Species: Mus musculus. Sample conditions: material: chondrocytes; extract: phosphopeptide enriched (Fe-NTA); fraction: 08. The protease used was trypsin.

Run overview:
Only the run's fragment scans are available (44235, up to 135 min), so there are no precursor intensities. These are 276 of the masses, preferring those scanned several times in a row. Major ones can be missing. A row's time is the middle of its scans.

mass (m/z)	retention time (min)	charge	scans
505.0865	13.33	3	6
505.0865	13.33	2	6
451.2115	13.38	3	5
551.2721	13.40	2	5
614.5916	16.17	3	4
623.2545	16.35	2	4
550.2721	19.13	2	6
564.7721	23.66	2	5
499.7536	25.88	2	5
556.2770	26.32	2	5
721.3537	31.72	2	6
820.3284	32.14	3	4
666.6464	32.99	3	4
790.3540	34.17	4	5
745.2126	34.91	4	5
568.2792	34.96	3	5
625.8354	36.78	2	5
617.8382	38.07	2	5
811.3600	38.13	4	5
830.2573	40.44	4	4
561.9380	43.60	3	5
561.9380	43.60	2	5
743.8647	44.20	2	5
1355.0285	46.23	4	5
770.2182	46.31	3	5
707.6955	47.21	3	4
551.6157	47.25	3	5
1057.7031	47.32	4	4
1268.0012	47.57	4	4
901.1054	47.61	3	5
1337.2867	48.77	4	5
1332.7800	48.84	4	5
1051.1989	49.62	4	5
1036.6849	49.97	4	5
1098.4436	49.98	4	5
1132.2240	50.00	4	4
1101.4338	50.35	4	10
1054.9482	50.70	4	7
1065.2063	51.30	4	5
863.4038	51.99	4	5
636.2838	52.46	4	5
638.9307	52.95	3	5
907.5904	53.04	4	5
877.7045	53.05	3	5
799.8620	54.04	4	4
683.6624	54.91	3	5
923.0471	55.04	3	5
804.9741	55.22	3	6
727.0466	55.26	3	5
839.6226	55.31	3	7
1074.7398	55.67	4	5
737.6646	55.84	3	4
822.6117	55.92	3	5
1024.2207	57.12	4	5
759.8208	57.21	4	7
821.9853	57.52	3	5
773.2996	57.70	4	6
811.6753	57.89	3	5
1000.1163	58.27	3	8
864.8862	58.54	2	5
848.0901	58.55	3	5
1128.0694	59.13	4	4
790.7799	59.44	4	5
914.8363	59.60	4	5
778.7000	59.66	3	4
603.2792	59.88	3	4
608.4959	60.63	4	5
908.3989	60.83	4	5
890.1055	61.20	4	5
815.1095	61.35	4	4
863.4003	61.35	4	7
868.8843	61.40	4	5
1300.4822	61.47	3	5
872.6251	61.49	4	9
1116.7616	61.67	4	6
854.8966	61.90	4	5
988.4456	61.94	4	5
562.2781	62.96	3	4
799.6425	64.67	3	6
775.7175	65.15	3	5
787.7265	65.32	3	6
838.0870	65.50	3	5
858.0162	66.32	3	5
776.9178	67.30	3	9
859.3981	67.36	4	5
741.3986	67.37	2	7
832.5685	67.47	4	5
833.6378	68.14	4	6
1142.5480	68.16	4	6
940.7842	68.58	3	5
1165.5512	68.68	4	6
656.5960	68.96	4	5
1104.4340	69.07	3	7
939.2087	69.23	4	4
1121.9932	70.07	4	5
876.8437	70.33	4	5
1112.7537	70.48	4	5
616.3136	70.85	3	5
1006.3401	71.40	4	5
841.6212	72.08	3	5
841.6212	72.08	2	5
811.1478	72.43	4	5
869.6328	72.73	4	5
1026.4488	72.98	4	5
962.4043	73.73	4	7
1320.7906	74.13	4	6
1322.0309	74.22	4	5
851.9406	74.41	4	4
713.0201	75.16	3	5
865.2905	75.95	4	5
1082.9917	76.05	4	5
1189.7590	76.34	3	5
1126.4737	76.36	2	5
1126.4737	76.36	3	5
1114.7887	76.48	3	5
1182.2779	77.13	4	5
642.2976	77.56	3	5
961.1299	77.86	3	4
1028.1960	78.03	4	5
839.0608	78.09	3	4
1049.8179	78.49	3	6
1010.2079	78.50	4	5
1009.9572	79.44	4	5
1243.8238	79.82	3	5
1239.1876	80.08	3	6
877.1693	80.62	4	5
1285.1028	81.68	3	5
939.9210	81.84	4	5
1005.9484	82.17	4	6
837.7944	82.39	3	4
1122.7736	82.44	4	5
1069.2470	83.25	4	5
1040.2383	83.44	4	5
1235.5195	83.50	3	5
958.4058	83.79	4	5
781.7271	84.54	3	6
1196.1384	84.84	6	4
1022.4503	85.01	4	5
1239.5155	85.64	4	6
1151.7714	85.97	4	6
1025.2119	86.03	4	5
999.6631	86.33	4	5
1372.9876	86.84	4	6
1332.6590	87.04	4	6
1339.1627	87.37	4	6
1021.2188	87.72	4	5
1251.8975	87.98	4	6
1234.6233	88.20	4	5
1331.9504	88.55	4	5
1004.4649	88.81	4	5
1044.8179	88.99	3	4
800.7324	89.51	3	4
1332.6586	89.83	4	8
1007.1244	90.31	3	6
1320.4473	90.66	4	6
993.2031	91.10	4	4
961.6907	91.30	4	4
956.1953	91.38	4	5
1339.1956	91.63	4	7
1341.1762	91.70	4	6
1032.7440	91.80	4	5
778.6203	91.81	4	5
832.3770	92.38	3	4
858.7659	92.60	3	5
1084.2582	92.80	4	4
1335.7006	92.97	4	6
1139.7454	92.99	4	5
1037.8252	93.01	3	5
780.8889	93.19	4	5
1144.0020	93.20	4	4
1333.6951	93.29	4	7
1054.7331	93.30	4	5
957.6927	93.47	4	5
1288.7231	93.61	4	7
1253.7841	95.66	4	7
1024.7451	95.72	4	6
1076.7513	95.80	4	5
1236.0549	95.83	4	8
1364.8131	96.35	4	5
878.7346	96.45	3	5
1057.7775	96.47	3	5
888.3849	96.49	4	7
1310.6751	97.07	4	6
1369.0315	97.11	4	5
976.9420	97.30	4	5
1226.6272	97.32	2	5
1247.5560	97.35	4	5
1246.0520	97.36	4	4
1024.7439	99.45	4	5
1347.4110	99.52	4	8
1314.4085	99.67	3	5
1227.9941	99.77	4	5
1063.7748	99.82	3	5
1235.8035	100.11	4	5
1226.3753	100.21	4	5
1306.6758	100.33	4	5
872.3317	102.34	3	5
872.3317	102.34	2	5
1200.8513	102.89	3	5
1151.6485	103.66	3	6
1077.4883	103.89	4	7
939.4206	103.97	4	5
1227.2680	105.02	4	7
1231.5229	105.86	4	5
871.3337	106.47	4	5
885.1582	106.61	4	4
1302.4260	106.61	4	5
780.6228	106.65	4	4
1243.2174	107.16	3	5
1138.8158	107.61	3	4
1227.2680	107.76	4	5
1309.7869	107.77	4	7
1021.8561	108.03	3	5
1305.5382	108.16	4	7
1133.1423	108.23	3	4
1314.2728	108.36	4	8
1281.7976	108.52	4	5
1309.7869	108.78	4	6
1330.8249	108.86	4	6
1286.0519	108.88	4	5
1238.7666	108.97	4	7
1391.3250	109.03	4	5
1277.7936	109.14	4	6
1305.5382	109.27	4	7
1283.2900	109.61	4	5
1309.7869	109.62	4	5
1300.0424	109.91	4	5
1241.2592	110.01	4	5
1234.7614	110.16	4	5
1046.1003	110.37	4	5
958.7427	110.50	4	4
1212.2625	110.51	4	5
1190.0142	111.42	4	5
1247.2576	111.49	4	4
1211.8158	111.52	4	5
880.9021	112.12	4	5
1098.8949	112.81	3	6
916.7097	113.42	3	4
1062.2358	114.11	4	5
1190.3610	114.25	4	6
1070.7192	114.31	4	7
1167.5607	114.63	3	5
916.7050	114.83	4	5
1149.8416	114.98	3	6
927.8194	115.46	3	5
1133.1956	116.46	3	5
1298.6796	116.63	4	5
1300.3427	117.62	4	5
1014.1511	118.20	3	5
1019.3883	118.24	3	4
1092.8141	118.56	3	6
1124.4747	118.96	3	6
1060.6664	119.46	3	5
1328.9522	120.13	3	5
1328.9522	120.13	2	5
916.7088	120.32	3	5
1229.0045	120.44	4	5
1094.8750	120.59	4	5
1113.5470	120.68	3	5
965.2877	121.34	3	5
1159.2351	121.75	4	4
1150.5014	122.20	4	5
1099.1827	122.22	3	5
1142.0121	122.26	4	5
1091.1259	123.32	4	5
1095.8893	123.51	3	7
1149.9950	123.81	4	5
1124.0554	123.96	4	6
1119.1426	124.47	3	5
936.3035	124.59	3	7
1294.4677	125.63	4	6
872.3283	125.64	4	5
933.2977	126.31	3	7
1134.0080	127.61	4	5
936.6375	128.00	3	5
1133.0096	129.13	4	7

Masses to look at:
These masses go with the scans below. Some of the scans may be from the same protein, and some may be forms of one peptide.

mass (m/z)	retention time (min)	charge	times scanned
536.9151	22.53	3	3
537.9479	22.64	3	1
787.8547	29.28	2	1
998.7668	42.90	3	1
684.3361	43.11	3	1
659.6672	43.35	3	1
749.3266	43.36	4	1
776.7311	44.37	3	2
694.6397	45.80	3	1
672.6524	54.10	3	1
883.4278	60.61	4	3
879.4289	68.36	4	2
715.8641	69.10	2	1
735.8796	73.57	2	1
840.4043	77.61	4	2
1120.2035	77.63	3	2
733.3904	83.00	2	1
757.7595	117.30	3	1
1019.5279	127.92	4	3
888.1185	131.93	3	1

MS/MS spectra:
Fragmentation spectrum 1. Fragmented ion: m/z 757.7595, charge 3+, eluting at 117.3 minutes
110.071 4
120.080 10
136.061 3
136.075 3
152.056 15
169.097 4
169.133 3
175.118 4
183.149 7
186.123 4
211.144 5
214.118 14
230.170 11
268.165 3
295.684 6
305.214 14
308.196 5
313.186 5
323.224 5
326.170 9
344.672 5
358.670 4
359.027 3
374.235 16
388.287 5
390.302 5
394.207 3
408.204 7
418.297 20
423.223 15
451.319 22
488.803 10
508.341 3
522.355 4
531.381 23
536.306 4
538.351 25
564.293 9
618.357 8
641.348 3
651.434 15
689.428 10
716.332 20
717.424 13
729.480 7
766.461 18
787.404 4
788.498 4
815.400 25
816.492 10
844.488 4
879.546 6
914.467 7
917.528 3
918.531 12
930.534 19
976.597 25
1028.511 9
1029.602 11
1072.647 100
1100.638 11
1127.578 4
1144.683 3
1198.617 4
Candidate: [TMTpro]-S[Phospho]PFVVNVAPPLDLSK[TMTpro] [near certain, 99%]
Source protein: Filamin-C (Flnc, Q8VHX6)
Peaks accounted for:
120.080 → imm(F)
169.097 → AP internal
183.149 → PL-CO internal
186.123 → VN-CO internal
211.144 → PL internal
214.118 → VN internal
268.165 → VAP internal
305.214 → tag ion
308.196 → PPL internal
313.186 → VVN internal
326.170 → PLD internal
423.223 → PPLD internal
451.319 → y1
488.803 → y6 2+
536.306 → PPLDL internal
538.351 → y2
618.357 → b3-H3PO4
651.434 → y3
716.332 → b3
717.424 → b4-H3PO4
766.461 → y4
787.404 → a4
815.400 → b4
816.492 → b5-H3PO4
879.546 → y5
914.467 → b5
930.534 → b6-H3PO4
976.597 → y6
1028.511 → b6
1029.602 → b7-H3PO4
1100.638 → b8-H3PO4
1127.578 → b7
1144.683 → y8
1198.617 → b8

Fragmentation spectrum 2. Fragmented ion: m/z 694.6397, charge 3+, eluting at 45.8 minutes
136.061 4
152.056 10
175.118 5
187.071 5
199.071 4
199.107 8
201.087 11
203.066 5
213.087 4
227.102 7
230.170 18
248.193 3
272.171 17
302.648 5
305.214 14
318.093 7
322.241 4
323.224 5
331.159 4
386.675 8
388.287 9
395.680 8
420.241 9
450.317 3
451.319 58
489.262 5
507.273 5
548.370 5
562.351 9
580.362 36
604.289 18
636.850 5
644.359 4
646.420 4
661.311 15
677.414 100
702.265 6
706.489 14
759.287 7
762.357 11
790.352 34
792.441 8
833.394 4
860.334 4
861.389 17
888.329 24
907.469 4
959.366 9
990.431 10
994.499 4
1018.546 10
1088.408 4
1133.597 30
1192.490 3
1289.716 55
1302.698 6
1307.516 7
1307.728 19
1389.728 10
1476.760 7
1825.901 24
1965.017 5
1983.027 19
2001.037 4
Candidate: [TMTpro]-DS[Phospho]DGEAESDDPEK[TMTpro] [near certain, 99%]
Source protein: Vacuolar protein sorting-associated protein 4B (Vps4b, P46467)
Peaks accounted for:
187.071 → GE internal
199.107 → PE-CO internal
201.087 → EA internal
203.066 → SD internal
213.087 → DP internal
227.102 → PE internal
305.214 → tag ion
318.093 → SDD internal
420.241 → b1
451.319 → y1
489.262 → b2-H3PO4
562.351 → y2-H2O
580.362 → y2
604.289 → b3-H3PO4
661.311 → b4-H3PO4
677.414 → y3
702.265 → b3
759.287 → b4
790.352 → b5-H3PO4
792.441 → y4
860.334 → a5
861.389 → b6-H3PO4
888.329 → b5
907.469 → y5
959.366 → b6
990.431 → b7-H3PO4
994.499 → y6
1088.408 → b7
1192.490 → b9-H3PO4
1307.516 → b10-H3PO4

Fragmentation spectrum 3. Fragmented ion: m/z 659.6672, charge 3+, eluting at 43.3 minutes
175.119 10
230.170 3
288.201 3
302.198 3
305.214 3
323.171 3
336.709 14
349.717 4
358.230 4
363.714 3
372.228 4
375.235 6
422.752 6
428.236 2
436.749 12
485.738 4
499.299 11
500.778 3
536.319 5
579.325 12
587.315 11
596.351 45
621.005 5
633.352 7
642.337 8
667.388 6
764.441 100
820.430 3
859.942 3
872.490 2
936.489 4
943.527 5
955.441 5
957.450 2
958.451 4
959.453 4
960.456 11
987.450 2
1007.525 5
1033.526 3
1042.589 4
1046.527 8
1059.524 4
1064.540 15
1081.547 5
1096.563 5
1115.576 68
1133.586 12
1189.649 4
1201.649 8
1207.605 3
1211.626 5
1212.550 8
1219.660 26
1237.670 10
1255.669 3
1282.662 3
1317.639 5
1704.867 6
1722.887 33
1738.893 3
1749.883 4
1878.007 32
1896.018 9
Candidate: [TMTpro]-RAAS[Phospho]AEAGDPAPPGAVR [near certain, 99%]
Source protein: FRAT3 (Peg12, Q9WVA7)
Peaks accounted for:
175.119 → y1
302.198 → b3 2+
305.214 → tag ion
323.171 → APPG internal
336.709 → b4-H3PO4 2+
372.228 → b5-H3PO4 2+
436.749 → b6-H3PO4 2+
485.738 → b6 2+
499.299 → y5
500.778 → b8-H3PO4 2+
579.325 → y6-NH3
596.351 → y6
642.337 → b11-H3PO4 2+
667.388 → y7
764.441 → y8
872.490 → b6-H3PO4
936.489 → y10
943.527 → b7-H3PO4
1007.525 → y11
1115.576 → b9-H3PO4
1207.605 → y13

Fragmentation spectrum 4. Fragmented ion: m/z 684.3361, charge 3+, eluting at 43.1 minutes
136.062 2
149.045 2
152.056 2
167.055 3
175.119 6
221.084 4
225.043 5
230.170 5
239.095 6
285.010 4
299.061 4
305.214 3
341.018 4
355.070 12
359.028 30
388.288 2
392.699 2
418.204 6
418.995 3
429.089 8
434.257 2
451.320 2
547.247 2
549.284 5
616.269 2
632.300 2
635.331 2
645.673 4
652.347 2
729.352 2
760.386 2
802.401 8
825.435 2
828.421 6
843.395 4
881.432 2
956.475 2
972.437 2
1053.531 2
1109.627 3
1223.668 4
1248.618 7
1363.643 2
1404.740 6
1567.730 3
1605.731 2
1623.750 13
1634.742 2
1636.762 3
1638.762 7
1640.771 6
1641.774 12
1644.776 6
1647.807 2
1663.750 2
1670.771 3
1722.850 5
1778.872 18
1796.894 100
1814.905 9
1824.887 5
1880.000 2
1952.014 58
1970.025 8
Candidate: [TMTpro]-EDK[TMTpro]ENIS[Phospho]ENER [very likely, 90%]
Source protein: PHD finger protein 20 (Phf20, Q8BLG0)
Peaks accounted for:
175.119 → y1
305.214 → tag ion
418.204 → y3
434.257 → b1
547.247 → y4
549.284 → b2
616.269 → y5-H3PO4
729.352 → y6-H3PO4
760.386 → y10-H3PO4 2+
825.435 → b9-H3PO4 2+
843.395 → y7-H3PO4
972.437 → y8-H3PO4
1404.740 → y9-H3PO4

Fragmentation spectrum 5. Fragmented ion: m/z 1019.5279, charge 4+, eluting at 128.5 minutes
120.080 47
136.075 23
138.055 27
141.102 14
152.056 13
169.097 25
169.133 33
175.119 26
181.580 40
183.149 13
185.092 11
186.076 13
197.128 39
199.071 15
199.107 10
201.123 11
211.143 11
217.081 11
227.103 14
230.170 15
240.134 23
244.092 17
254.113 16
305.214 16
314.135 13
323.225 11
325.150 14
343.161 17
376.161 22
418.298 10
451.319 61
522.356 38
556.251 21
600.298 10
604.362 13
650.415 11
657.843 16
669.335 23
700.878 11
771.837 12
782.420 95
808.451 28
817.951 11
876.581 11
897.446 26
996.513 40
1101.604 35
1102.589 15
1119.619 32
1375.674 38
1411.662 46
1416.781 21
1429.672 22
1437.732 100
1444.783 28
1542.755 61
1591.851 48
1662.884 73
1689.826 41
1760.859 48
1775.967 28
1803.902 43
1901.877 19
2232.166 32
Candidate: no peptide assigned

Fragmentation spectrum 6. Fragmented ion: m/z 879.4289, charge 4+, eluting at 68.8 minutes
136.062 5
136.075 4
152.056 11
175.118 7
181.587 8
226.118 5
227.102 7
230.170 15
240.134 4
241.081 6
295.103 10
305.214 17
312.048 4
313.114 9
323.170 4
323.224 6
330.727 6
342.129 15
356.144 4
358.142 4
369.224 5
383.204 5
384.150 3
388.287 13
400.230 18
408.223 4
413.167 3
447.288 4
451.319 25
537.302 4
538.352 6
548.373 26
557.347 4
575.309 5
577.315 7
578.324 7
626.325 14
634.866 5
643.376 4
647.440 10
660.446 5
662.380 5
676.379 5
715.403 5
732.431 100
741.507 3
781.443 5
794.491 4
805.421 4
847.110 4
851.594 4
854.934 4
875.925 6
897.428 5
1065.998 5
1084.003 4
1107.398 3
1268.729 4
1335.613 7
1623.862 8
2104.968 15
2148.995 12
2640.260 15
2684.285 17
Candidate: [TMTpro]-RVGDPPQTLPEEPMEVQGAERTS[Phospho]PEPQR [likely, 80%]; else [TMTpro]-RVGDPPQTLPEEPMEVQGAERT[Phospho]SPEPQR [long shot, 10%]
Positional isomers that this scan does not fully resolve.
Source protein: Large proline-rich protein BAG6 (Bag6, Q9Z1R2)
Peaks accounted for under the best match:
175.118 → y1
305.214 → tag ion
323.170 → PPQ internal
356.144 → PEE internal
358.142 → EPM internal
383.204 → y3-NH3
400.230 → y3
537.302 → PPQTL internal
578.324 → b8 2+
626.325 → y5
634.866 → b9 2+
715.403 → b4-NH3
732.431 → b4
854.934 → prec-H3PO4 4+
897.428 → y16-H3PO4 2+
1268.729 → b9
1623.862 → b12
2148.995 → y19-H3PO4

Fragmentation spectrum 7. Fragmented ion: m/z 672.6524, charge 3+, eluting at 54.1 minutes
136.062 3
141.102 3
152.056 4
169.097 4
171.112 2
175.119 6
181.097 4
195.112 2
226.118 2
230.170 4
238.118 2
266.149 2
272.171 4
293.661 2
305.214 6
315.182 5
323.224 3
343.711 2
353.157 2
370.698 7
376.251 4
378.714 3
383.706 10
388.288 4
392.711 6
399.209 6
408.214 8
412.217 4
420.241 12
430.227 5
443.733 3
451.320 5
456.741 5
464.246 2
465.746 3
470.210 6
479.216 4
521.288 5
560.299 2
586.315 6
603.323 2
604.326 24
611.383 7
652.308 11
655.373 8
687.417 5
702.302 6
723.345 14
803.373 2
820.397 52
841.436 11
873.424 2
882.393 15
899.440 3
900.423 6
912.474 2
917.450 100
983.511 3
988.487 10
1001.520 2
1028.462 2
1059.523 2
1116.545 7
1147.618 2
Candidate: [TMTpro]-N[Deamidated]T[Phospho]TPTGAAPPAGMTSTR [very likely, 90%]
Source protein: Microtubule-associated protein 4 (Map4, P27546)
Peaks accounted for:
141.102 → AP-CO internal
169.097 → AP internal
175.119 → y1
195.112 → PP internal
226.118 → PAG internal
266.149 → APP internal
305.214 → tag ion
420.241 → b1
464.246 → y4
604.326 → b3-H3PO4
652.308 → y6
702.302 → b3
723.345 → y7
803.373 → y8-NH3
820.397 → y8
882.393 → b5-H2O
899.440 → y9-H2O
900.423 → y9-NH3
917.450 → y9
988.487 → y10
1001.520 → b8-H3PO4
1028.462 → b7
1059.523 → y11
1116.545 → y12

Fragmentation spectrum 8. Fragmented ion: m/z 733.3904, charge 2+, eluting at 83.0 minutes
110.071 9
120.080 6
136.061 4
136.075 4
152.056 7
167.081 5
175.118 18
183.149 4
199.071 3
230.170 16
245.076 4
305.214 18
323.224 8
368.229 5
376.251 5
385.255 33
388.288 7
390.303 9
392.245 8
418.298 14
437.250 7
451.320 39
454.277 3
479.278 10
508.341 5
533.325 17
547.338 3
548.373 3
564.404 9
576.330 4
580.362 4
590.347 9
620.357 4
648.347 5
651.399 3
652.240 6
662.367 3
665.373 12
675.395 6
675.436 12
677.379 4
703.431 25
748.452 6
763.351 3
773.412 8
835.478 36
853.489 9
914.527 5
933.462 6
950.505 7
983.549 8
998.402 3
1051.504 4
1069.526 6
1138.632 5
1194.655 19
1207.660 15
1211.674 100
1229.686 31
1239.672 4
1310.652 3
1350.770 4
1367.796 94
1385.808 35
Candidate: [TMTpro]-LDGLPNS[Phospho]PIR [near certain, 99%]
Source protein: ATR-interacting protein (Atrip, Q8BMG1)
Peaks accounted for:
175.118 → y1
305.214 → tag ion
368.229 → y3-NH3
385.255 → y3
390.303 → a1
418.298 → b1
454.277 → y4-H3PO4
533.325 → b2
590.347 → b3
665.373 → y6-H3PO4
675.436 → a4
703.431 → b4
763.351 → y6
835.478 → y8-H3PO4
914.527 → b6
933.462 → y8
950.505 → y9-H3PO4
983.549 → b7-H3PO4

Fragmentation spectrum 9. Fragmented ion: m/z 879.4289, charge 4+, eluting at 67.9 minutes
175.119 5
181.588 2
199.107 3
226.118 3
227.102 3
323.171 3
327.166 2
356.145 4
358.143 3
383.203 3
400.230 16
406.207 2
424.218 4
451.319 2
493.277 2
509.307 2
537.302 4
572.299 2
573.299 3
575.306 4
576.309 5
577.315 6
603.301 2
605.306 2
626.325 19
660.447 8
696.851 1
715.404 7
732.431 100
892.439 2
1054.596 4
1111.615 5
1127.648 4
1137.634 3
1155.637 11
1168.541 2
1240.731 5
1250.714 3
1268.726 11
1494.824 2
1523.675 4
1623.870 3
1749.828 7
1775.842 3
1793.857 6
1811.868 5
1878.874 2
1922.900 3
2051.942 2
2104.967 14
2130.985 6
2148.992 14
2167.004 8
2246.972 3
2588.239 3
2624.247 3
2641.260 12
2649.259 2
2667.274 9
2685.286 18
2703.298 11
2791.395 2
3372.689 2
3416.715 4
Candidate: [TMTpro]-RVGDPPQTLPEEPMEVQGAERTS[Phospho]PEPQR [likely, 80%]; else [TMTpro]-RVGDPPQTLPEEPMEVQGAERT[Phospho]SPEPQR [long shot, 5%]
Positional isomers that this scan does not fully resolve.
Source protein: Large proline-rich protein BAG6 (Bag6, Q9Z1R2)
Peaks accounted for under the best match:
175.119 → y1
199.107 → PE-CO internal
226.118 → PQ internal
227.102 → PE internal
323.171 → PPQ internal
327.166 → PQT internal
356.145 → PEE internal
358.143 → EPM internal
383.203 → y3-NH3
400.230 → y3
424.218 → PPQT internal
537.302 → PPQTL internal
605.306 → y11-H3PO4 2+
626.325 → y5
715.404 → b4-NH3
732.431 → b4
1054.596 → b7
1127.648 → a8
1137.634 → b8-H2O
1155.637 → b8
1240.731 → a9
1250.714 → b9-H2O
1268.726 → b9
1494.824 → b11
1623.870 → b12
1793.857 → y16-H3PO4
1922.900 → y17-H3PO4
2051.942 → y18-H3PO4
2148.992 → y19-H3PO4
2246.972 → y19
2588.239 → y23-H3PO4
2685.286 → y24-H3PO4
2791.395 → b23-H3PO4

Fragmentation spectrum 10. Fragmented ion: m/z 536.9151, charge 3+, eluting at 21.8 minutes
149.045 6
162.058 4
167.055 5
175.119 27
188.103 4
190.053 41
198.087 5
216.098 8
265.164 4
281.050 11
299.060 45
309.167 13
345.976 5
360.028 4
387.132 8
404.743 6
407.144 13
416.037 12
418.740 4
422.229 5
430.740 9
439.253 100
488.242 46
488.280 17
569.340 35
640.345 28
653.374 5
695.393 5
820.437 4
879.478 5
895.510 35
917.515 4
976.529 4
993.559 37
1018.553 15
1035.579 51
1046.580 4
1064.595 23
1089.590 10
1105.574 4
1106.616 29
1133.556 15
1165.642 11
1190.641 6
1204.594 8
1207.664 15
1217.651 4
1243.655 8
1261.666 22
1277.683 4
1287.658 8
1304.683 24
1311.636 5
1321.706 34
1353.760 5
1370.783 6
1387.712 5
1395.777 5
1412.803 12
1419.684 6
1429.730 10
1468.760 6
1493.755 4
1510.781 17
Candidate: [Acetyl]-M[Oxidation]NTAPSRPS[Phospho]PTRR [toss-up, 50%]; else [Acetyl]-M[Oxidation]NTAPSRPSPT[Phospho]RR [long shot, 35%]; else [Acetyl]-M[Oxidation]NTAPS[Phospho]RPSPTRR [long shot, 10%]
Positional isomers that this scan does not fully resolve.
Source protein: Nuclear receptor coactivator 5 (Ncoa5, B7ZC24)
Peaks accounted for under the best match:
162.058 → a1
175.119 → y1
190.053 → b1
265.164 → y4 2+
387.132 → b3-H2O
695.393 → y6-H3PO4
1035.579 → y9-H3PO4
1106.616 → y10-H3PO4
1133.556 → y9
1204.594 → y10
1207.664 → y11-H3PO4
1321.706 → y12-H3PO4
1419.684 → y12

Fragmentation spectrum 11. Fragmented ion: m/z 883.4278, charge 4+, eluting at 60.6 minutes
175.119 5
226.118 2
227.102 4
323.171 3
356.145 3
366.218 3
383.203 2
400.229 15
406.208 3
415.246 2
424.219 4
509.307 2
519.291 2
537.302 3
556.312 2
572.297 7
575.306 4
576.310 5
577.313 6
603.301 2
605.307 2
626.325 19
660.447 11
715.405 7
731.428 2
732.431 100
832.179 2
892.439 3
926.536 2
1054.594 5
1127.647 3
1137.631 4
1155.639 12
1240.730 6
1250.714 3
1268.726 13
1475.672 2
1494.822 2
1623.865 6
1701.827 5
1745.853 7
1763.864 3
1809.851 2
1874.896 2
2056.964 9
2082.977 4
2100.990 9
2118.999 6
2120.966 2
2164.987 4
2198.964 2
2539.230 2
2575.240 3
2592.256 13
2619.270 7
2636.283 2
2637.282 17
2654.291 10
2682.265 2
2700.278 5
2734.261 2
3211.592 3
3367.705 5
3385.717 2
Candidate: [TMTpro]-RVGDPPQTLPEEPM[Oxidation]EVQGAERTS[Phospho]PEPQR [likely, 80%]; else [TMTpro]-RVGDPPQTLPEEPM[Oxidation]EVQGAERT[Phospho]SPEPQR [long shot, 5%]
Positional isomers that this scan does not fully resolve.
Source protein: Large proline-rich protein BAG6 (Bag6, Q9Z1R2)
Peaks accounted for under the best match:
175.119 → y1
226.118 → PQ internal
227.102 → PE internal
323.171 → PPQ internal
356.145 → PEE internal
383.203 → y3-NH3
400.229 → y3
415.246 → b5 2+
424.219 → PPQT internal
519.291 → b7-NH3 2+
537.302 → PPQTL internal
605.307 → y11-H3PO4 2+
626.325 → y5
715.405 → b4-NH3
732.431 → b4
926.536 → b6
1054.594 → b7
1127.647 → a8
1137.631 → b8-H2O
1155.639 → b8
1240.730 → a9
1250.714 → b9-H2O
1268.726 → b9
1494.822 → b11
1623.865 → b12
1809.851 → y16-H3PO4
2164.987 → y19-H3PO4
2198.964 → y19-CH4SO

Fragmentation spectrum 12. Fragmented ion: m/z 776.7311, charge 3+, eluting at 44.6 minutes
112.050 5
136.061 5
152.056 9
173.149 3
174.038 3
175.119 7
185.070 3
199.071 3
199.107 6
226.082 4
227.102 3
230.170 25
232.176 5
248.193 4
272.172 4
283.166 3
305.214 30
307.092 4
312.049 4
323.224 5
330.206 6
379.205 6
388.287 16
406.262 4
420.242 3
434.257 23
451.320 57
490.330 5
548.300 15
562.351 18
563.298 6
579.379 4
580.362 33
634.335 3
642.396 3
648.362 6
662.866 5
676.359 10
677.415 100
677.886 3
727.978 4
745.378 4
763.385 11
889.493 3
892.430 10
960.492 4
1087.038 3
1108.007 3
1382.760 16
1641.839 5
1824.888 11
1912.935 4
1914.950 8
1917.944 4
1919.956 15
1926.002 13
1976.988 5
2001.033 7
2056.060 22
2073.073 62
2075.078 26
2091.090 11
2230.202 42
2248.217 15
Candidate: [TMTpro]-EEAEEK[TMTpro]S[Phospho]EEK[TMTpro]Q [very likely, 90%]
Source protein: Ran-specific GTPase-activating protein (Ranbp1, P34022)
Peaks accounted for:
305.214 → tag ion
406.262 → a1
434.257 → b1
562.351 → y2-NH3
563.298 → b2
579.379 → y2
634.335 → b3
662.866 → b6 2+
745.378 → b4-H2O
763.385 → b4
892.430 → b5

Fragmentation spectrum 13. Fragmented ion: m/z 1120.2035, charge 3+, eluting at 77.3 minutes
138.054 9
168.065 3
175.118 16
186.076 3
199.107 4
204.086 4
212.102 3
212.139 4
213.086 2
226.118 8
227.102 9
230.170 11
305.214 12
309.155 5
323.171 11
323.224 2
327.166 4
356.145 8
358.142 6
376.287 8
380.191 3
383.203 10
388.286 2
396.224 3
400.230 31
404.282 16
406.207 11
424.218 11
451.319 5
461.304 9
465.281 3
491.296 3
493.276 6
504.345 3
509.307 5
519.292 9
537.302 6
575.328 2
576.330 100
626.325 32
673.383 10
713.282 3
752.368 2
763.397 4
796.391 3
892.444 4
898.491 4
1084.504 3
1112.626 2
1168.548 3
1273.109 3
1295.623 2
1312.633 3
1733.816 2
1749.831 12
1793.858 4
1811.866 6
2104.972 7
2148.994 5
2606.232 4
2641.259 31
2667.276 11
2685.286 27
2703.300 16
Candidate: [TMTpro]-VGDPPQTLPEEPMEVQGAERTS[Phospho]PEPQR [likely, 80%]; else [TMTpro]-VGDPPQTLPEEPMEVQGAERT[Phospho]SPEPQR [long shot, 5%]
Positional isomers that this scan does not fully resolve.
Source protein: Large proline-rich protein BAG6 (Bag6, Q9Z1R2)
Peaks accounted for under the best match:
175.118 → y1
199.107 → PE-CO internal
213.086 → DP internal
226.118 → PQ internal
227.102 → PE internal
305.214 → tag ion
309.155 → PQT-H2O internal
323.171 → PPQ internal
327.166 → PQT internal
356.145 → PEE internal
358.142 → EPM internal
376.287 → a1
383.203 → y3-NH3
400.230 → y3
404.282 → b1
424.218 → PPQT internal
461.304 → b2
537.302 → PPQTL internal
576.330 → b3
626.325 → y5
673.383 → b4
713.282 → PEEPME internal
796.391 → y7-H3PO4
898.491 → b6
1112.626 → b8
1793.858 → y16-H3PO4
2148.994 → y19-H3PO4
2685.286 → y24-H3PO4

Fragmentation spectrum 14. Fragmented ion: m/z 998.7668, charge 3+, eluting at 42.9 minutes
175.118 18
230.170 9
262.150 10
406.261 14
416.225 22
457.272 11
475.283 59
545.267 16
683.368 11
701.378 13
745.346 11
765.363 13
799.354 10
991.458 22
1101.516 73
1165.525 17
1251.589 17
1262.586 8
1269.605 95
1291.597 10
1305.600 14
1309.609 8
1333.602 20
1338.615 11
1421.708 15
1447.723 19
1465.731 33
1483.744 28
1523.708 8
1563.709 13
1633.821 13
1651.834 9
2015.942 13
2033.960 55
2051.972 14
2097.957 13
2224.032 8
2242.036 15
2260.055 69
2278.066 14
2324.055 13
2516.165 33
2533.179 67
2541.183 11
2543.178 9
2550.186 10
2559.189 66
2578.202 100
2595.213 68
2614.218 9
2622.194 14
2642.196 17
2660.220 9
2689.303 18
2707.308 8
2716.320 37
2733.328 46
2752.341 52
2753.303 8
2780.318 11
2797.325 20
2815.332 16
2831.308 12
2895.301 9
Candidate: [TMTpro]-TS[Phospho]PEPQRENAS[Phospho]PAPGTTAEEAM[Oxidation]SR [very likely, 85%]; else none of these [long shot, 15%]
Source protein: Large proline-rich protein BAG6 (Bag6, Q9Z1R2)
Peaks accounted for:
175.118 → y1
262.150 → y2
406.261 → b1
416.225 → y4-CH4SO
475.283 → b2-H3PO4
545.267 → a2
701.378 → b4-H3PO4
745.346 → y7-CH4SO
799.354 → b4
1101.516 → y11-CH4SO
1269.605 → y13-CH4SO
1291.597 → b8-H2O
1309.609 → b8
1333.602 → y13
1563.709 → b11-H3PO4
2097.957 → y20-H3PO4
2324.055 → y22-H3PO4

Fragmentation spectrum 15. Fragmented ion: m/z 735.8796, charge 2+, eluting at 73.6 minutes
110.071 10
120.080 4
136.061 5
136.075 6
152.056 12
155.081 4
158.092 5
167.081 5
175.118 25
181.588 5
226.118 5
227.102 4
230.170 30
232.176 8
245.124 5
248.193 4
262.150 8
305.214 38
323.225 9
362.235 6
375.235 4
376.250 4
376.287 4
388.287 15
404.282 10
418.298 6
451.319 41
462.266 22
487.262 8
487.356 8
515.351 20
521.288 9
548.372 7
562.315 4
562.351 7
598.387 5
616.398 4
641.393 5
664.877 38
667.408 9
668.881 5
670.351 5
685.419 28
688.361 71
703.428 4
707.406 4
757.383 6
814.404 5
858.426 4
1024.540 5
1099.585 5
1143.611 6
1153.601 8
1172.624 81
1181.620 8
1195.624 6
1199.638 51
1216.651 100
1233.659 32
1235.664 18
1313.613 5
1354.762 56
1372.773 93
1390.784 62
Candidate: [TMTpro]-PLTS[Phospho]PESLSR [near certain, 99%]
Source protein: Large proline-rich protein BAG6 (Bag6, Q9Z1R2)
Peaks accounted for:
158.092 → y1-NH3
175.118 → y1
245.124 → y2-NH3
262.150 → y2
305.214 → tag ion
375.235 → y3
462.266 → y4
487.356 → a2
515.351 → b2
598.387 → b3-H2O
616.398 → b3
670.351 → y6-H2O
685.419 → b4-H3PO4
688.361 → y6
757.383 → y7-H3PO4
858.426 → y8-H3PO4

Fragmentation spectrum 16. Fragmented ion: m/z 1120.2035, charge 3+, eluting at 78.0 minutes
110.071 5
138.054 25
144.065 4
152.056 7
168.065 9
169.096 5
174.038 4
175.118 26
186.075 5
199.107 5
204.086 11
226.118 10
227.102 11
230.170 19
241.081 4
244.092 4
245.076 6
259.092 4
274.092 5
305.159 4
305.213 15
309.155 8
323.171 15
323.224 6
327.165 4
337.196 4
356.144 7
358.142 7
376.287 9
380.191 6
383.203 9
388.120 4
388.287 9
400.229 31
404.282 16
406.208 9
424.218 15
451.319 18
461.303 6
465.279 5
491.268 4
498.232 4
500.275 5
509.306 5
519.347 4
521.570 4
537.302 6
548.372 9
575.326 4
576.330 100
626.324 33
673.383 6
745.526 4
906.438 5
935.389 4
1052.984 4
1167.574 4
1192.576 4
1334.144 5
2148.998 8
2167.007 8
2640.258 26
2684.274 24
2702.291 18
Candidate: [TMTpro]-VGDPPQT[Phospho]LPEEPMEVQGAERTSPEPQR [very likely, 85%]; else [TMTpro]-VGDPPQTLPEEPMEVQGAERTS[Phospho]PEPQR [long shot, 5%]
Positional isomers that this scan does not fully resolve.
Source protein: Large proline-rich protein BAG6 (Bag6, Q9Z1R2)
Peaks accounted for under the best match:
175.118 → y1
305.213 → tag ion
323.171 → PPQ internal
356.144 → PEE internal
358.142 → EPM internal
376.287 → a1
383.203 → y3-NH3
400.229 → y3
404.282 → b1
461.303 → b2
576.330 → b3
626.324 → y5
673.383 → b4
906.438 → y16 2+
2148.998 → y19-H2O
2167.007 → y19

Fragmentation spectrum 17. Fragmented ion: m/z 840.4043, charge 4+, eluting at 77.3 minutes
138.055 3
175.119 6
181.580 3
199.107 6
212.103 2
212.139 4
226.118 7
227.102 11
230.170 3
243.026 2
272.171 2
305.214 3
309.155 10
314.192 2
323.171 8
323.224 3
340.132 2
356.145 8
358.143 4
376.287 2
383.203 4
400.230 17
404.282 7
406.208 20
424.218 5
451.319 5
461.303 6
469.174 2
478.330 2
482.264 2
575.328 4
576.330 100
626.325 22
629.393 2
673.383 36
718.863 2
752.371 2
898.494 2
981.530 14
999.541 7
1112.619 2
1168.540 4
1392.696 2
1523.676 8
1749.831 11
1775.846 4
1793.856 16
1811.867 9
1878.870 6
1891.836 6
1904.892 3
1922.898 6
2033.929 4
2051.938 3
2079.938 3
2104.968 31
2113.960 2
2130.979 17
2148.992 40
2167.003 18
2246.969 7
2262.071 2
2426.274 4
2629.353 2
The same neutral mass as scan 16, in a different charge state. A modification may sit on another residue here, which would move the fragments between the two sites. The peaks in common include scan 16's b1, b2, b3, b4, y1, y3 and y5.
Candidate: [TMTpro]-VGDPPQTLPEEPMEVQGAERTS[Phospho]PEPQR [very likely, 90%]; else [TMTpro]-VGDPPQTLPEEPMEVQGAERT[Phospho]SPEPQR [long shot, 10%]
Positional isomers that this scan does not fully resolve.
Source protein: Large proline-rich protein BAG6 (Bag6, Q9Z1R2)
Peaks accounted for under the best match:
175.119 → y1
199.107 → PE-CO internal
226.118 → PQ internal
227.102 → PE internal
305.214 → tag ion
323.171 → PPQ internal
340.132 → EPM-H2O internal
356.145 → PEE internal
358.143 → EPM internal
376.287 → a1
383.203 → y3-NH3
400.230 → y3
404.282 → b1
424.218 → PPQT internal
461.303 → b2
576.330 → b3
626.325 → y5
673.383 → b4
718.863 → y13-H3PO4 2+
898.494 → b6
981.530 → b7-H2O
999.541 → b7
1112.619 → b8
1793.856 → y16-H3PO4
1891.836 → y16
1922.898 → y17-H3PO4
2051.938 → y18-H3PO4
2148.992 → y19-H3PO4
2246.969 → y19
2262.071 → y20-H3PO4

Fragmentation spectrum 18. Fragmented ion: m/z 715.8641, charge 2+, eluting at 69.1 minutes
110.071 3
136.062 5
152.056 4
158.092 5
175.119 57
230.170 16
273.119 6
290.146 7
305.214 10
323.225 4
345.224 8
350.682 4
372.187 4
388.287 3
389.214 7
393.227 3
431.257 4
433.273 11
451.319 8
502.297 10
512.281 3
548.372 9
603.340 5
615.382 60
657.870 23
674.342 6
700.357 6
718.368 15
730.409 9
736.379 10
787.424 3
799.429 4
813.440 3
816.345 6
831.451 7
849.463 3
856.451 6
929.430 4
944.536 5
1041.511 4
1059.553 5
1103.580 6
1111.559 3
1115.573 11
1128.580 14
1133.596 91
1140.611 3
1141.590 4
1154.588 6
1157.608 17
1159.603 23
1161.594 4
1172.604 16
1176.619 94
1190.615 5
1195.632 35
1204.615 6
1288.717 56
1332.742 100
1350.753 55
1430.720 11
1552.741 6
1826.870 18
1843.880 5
Candidate: [TMTpro]-QTS[Phospho]DILVDR [very likely, 85%]; else [TMTpro]-QT[Phospho]SDILVDR [long shot, 10%]
Positional isomers that this scan does not fully resolve.
Source protein: PAS domain-containing serine/threonine-protein kinase (Pask, Q8CEE6)
Peaks accounted for under the best match:
158.092 → y1-NH3
175.119 → y1
273.119 → y2-NH3
290.146 → y2
305.214 → tag ion
372.187 → y3-NH3
389.214 → y3
433.273 → b1
502.297 → y4
603.340 → b3-H3PO4
615.382 → y5
718.368 → b4-H3PO4
730.409 → y6
799.429 → y7-H3PO4
816.345 → b4
831.451 → b5-H3PO4
929.430 → b5
944.536 → b6-H3PO4
1141.590 → b7
1430.720 → prec

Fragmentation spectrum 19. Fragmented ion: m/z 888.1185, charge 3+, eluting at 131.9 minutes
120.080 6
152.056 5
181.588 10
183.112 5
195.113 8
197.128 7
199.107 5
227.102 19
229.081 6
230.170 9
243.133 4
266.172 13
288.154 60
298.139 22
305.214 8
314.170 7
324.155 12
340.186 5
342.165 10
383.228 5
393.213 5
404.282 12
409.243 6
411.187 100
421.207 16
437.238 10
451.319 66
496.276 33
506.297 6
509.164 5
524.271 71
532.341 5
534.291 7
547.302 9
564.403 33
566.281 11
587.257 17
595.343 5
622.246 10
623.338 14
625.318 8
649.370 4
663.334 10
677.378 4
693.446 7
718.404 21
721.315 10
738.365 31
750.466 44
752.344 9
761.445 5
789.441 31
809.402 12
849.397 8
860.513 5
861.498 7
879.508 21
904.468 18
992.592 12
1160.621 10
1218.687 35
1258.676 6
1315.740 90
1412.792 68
Candidate: [Acetyl]-ADLS[Phospho]LVDALTEPPPEIEGEIK[TMTpro] [near certain, 99%]
Source protein: Microtubule-associated protein 4 (Map4, P27546)
Peaks accounted for:
195.113 → PP internal
199.107 → EP-CO internal
227.102 → EP internal
229.081 → b2
243.133 → EI internal
305.214 → tag ion
314.170 → a3
324.155 → b3-H2O
340.186 → PEI internal
342.165 → b3
411.187 → b4-H3PO4
421.207 → EPPP internal
437.238 → PPEI internal
451.319 → y1
509.164 → b4
524.271 → b5-H3PO4
534.291 → PPPEI internal
564.403 → y2
566.281 → PPEIE internal
622.246 → b5
623.338 → b6-H3PO4
649.370 → y9-H2O 2+
663.334 → PPPEIE internal
693.446 → y3
721.315 → b6
738.365 → b7-H3PO4
750.466 → y4
809.402 → b8-H3PO4
861.498 → y5-H2O
879.508 → y5
992.592 → y6
1218.687 → y8
1315.740 → y9
1412.792 → y10

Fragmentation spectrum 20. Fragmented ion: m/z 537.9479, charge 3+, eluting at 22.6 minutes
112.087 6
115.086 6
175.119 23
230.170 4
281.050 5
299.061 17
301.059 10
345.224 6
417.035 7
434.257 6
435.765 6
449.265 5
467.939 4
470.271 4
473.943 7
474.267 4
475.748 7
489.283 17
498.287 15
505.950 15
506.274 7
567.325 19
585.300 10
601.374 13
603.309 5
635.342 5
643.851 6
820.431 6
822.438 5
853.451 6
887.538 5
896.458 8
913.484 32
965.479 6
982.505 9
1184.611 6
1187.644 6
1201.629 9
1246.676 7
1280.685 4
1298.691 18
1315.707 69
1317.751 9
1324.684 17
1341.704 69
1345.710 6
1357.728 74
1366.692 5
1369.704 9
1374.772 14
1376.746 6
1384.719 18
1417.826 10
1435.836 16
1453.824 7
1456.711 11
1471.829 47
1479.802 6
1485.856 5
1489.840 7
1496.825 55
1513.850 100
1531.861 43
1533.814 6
Candidate: [TMTpro]-ARS[Phospho]PGREEVAR [very likely, 90%]
Source protein: Myosin phosphatase Rho interacting protein (Mprip, F6RND9)
Peaks accounted for:
112.087 → imm(R-NH3)
175.119 → y1
345.224 → y3
474.267 → y4
585.300 → y5-H2O
601.374 → b3-H3PO4
603.309 → y5
896.458 → y8-NH3
913.484 → y8
982.505 → y9-H3PO4

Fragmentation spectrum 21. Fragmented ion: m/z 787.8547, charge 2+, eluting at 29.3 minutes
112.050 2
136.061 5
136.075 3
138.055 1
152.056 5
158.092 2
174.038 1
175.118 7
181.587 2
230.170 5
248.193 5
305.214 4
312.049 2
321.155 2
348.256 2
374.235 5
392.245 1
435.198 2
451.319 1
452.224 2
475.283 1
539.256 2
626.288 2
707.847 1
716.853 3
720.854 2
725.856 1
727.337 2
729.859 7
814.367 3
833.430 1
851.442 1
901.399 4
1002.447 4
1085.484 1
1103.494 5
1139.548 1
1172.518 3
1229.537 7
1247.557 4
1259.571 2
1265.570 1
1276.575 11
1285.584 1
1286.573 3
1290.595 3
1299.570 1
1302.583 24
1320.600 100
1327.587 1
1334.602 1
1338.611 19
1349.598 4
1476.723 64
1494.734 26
Candidate: [TMTpro]-S[Phospho]TTSSTSSGGYR [likely, 80%]; else [TMTpro]-ST[Phospho]TSSTSSGGYR [long shot, 5%]
Positional isomers that this scan does not fully resolve.
Source protein: Abl interactor 1 (Abi1, Q8CBW3)
Peaks accounted for under the best match:
136.075 → imm(Y)
158.092 → y1-NH3
175.118 → y1
305.214 → tag ion
321.155 → y2-NH3
435.198 → y4-NH3
452.224 → y4
475.283 → b2-H3PO4
539.256 → y5
626.288 → y6
727.337 → y7
814.367 → y8
851.442 → b6-H3PO4
901.399 → y9
1002.447 → y10
1085.484 → y11-H2O
1103.494 → y11
1139.548 → b10-H3PO4

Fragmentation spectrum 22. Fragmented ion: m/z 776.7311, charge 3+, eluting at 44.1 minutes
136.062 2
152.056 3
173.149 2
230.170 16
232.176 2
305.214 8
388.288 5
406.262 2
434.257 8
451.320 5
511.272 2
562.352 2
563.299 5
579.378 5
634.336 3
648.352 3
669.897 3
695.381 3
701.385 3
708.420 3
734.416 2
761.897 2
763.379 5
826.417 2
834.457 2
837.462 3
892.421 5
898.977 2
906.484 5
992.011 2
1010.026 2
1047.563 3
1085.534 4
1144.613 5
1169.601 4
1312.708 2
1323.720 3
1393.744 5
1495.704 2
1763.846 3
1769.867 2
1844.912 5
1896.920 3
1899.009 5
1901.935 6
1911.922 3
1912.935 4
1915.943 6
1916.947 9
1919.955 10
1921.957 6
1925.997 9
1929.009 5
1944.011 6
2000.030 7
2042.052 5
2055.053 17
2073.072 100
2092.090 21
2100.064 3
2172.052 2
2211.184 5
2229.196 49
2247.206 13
Same precursor as scan 12. Shared peaks include scan 12's b1, b2, b3, b4, b5 and y2.
Candidate: [TMTpro]-EEAEEK[TMTpro]S[Phospho]EEK[TMTpro]Q [very likely, 90%]
Source protein: Ran-specific GTPase-activating protein (Ranbp1, P34022)
Peaks accounted for:
305.214 → tag ion
406.262 → a1
434.257 → b1
562.352 → y2-NH3
563.299 → b2
579.378 → y2
634.336 → b3
669.897 → y6-H3PO4 2+
708.420 → y3
734.416 → y7-H3PO4 2+
761.897 → b8-H3PO4 2+
763.379 → b4
826.417 → b9-H3PO4 2+
834.457 → y9-H3PO4 2+
837.462 → y4
892.421 → b5
898.977 → y10-H3PO4 2+
906.484 → y5-H3PO4
1393.744 → b7-H3PO4

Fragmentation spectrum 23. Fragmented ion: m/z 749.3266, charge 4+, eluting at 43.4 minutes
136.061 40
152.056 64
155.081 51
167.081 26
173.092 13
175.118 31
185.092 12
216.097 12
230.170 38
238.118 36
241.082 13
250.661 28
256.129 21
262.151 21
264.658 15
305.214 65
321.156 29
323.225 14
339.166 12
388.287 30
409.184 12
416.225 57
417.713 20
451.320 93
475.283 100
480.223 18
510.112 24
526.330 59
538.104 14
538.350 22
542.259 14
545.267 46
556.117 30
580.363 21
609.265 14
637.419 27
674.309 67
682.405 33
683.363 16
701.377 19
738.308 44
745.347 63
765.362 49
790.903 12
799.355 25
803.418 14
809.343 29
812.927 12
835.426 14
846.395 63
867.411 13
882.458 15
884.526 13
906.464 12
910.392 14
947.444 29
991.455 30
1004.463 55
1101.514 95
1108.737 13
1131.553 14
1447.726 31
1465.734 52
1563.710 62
The same neutral mass as scan 14, in a different charge state and at about the same time. The peaks in common include that scan's b4, y1 and y2.
Candidate: [TMTpro]-TS[Phospho]PEPQRENAS[Phospho]PAPGTTAEEAM[Oxidation]SR [likely, 65%]; else [TMTpro]-TS[Phospho]PEPQRENASPAPGT[Phospho]TAEEAM[Oxidation]SR [long shot, 15%]; else [TMTpro]-T[Phospho]SPEPQRENAS[Phospho]PAPGTTAEEAM[Oxidation]SR [long shot, 10%]; else none of these [long shot, 10%]
Positional isomers that this scan does not fully resolve.
Source protein: Large proline-rich protein BAG6 (Bag6, Q9Z1R2)
Peaks accounted for under the best match:
175.118 → y1
238.118 → PGT-H2O internal
256.129 → PGT internal
262.151 → y2
305.214 → tag ion
409.184 → y3
416.225 → y4-CH4SO
475.283 → b2-H3PO4
480.223 → y4
545.267 → a2
609.265 → y5
674.309 → y6-CH4SO
701.377 → b4-H3PO4
738.308 → y6
745.347 → y7-CH4SO
799.355 → b4
809.343 → y7
846.395 → y8-CH4SO
910.392 → y8
947.444 → y9-CH4SO
1004.463 → y10-CH4SO
1101.514 → y11-CH4SO
1563.710 → b11-H3PO4

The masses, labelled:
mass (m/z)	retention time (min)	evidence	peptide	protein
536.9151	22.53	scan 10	[Acetyl]-M[Oxidation]NTAPSRPS[Phospho]PTRR (site uncertain)	Ncoa5
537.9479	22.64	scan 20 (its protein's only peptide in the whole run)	[TMTpro]-ARS[Phospho]PGREEVAR	Mprip (rests on one peptide)
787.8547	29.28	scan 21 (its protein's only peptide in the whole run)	[TMTpro]-S[Phospho]TTSSTSSGGYR (site uncertain)	Abi1 (rests on one peptide)
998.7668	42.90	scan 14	[TMTpro]-TS[Phospho]PEPQRENAS[Phospho]PAPGTTAEEAM[Oxidation]SR	Bag6
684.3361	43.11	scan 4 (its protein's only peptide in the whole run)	[TMTpro]-EDK[TMTpro]ENIS[Phospho]ENER	Phf20 (rests on one peptide)
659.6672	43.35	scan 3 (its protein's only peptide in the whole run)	[TMTpro]-RAAS[Phospho]AEAGDPAPPGAVR	Peg12 (rests on one peptide)
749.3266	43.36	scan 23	[TMTpro]-TS[Phospho]PEPQRENAS[Phospho]PAPGTTAEEAM[Oxidation]SR (site uncertain)	Bag6
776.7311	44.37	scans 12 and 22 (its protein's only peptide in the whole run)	[TMTpro]-EEAEEK[TMTpro]S[Phospho]EEK[TMTpro]Q	Ranbp1 (rests on one peptide)
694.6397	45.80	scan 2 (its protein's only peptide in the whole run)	[TMTpro]-DS[Phospho]DGEAESDDPEK[TMTpro]	Vps4b (rests on one peptide)
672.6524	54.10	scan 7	[TMTpro]-N[Deamidated]T[Phospho]TPTGAAPPAGMTSTR	Map4
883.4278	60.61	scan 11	[TMTpro]-RVGDPPQTLPEEPM[Oxidation]EVQGAERTS[Phospho]PEPQR (site uncertain)	Bag6
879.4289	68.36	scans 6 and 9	[TMTpro]-RVGDPPQTLPEEPMEVQGAERTS[Phospho]PEPQR (site uncertain)	Bag6
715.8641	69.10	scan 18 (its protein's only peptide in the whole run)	[TMTpro]-QTS[Phospho]DILVDR (site uncertain)	Pask (rests on one peptide)
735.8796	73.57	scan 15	[TMTpro]-PLTS[Phospho]PESLSR	Bag6
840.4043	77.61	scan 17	[TMTpro]-VGDPPQTLPEEPMEVQGAERTS[Phospho]PEPQR (site uncertain)	Bag6
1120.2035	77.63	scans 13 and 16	[TMTpro]-VGDPPQT[Phospho]LPEEPMEVQGAERTSPEPQR (site uncertain)	Bag6
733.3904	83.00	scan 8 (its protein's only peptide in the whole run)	[TMTpro]-LDGLPNS[Phospho]PIR	Atrip (rests on one peptide)
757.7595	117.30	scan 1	[TMTpro]-S[Phospho]PFVVNVAPPLDLSK[TMTpro]	Flnc
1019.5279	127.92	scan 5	not assigned	-
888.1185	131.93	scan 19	[Acetyl]-ADLS[Phospho]LVDALTEPPPEIEGEIK[TMTpro]	Map4

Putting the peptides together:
- Scans 6, 9, 11, 13, 14, 15, 16, 17 and 23: 4 peptides of Large proline-rich protein BAG6 (Bag6, Q9Z1R2). These scans cover residues 964-1008 and 1100-1109 of its 1154 residues.
- Scans 7 and 19: 2 peptides of Microtubule-associated protein 4 (Map4, P27546). These scans cover residues 2-22 and 845-861 of its 1125 residues.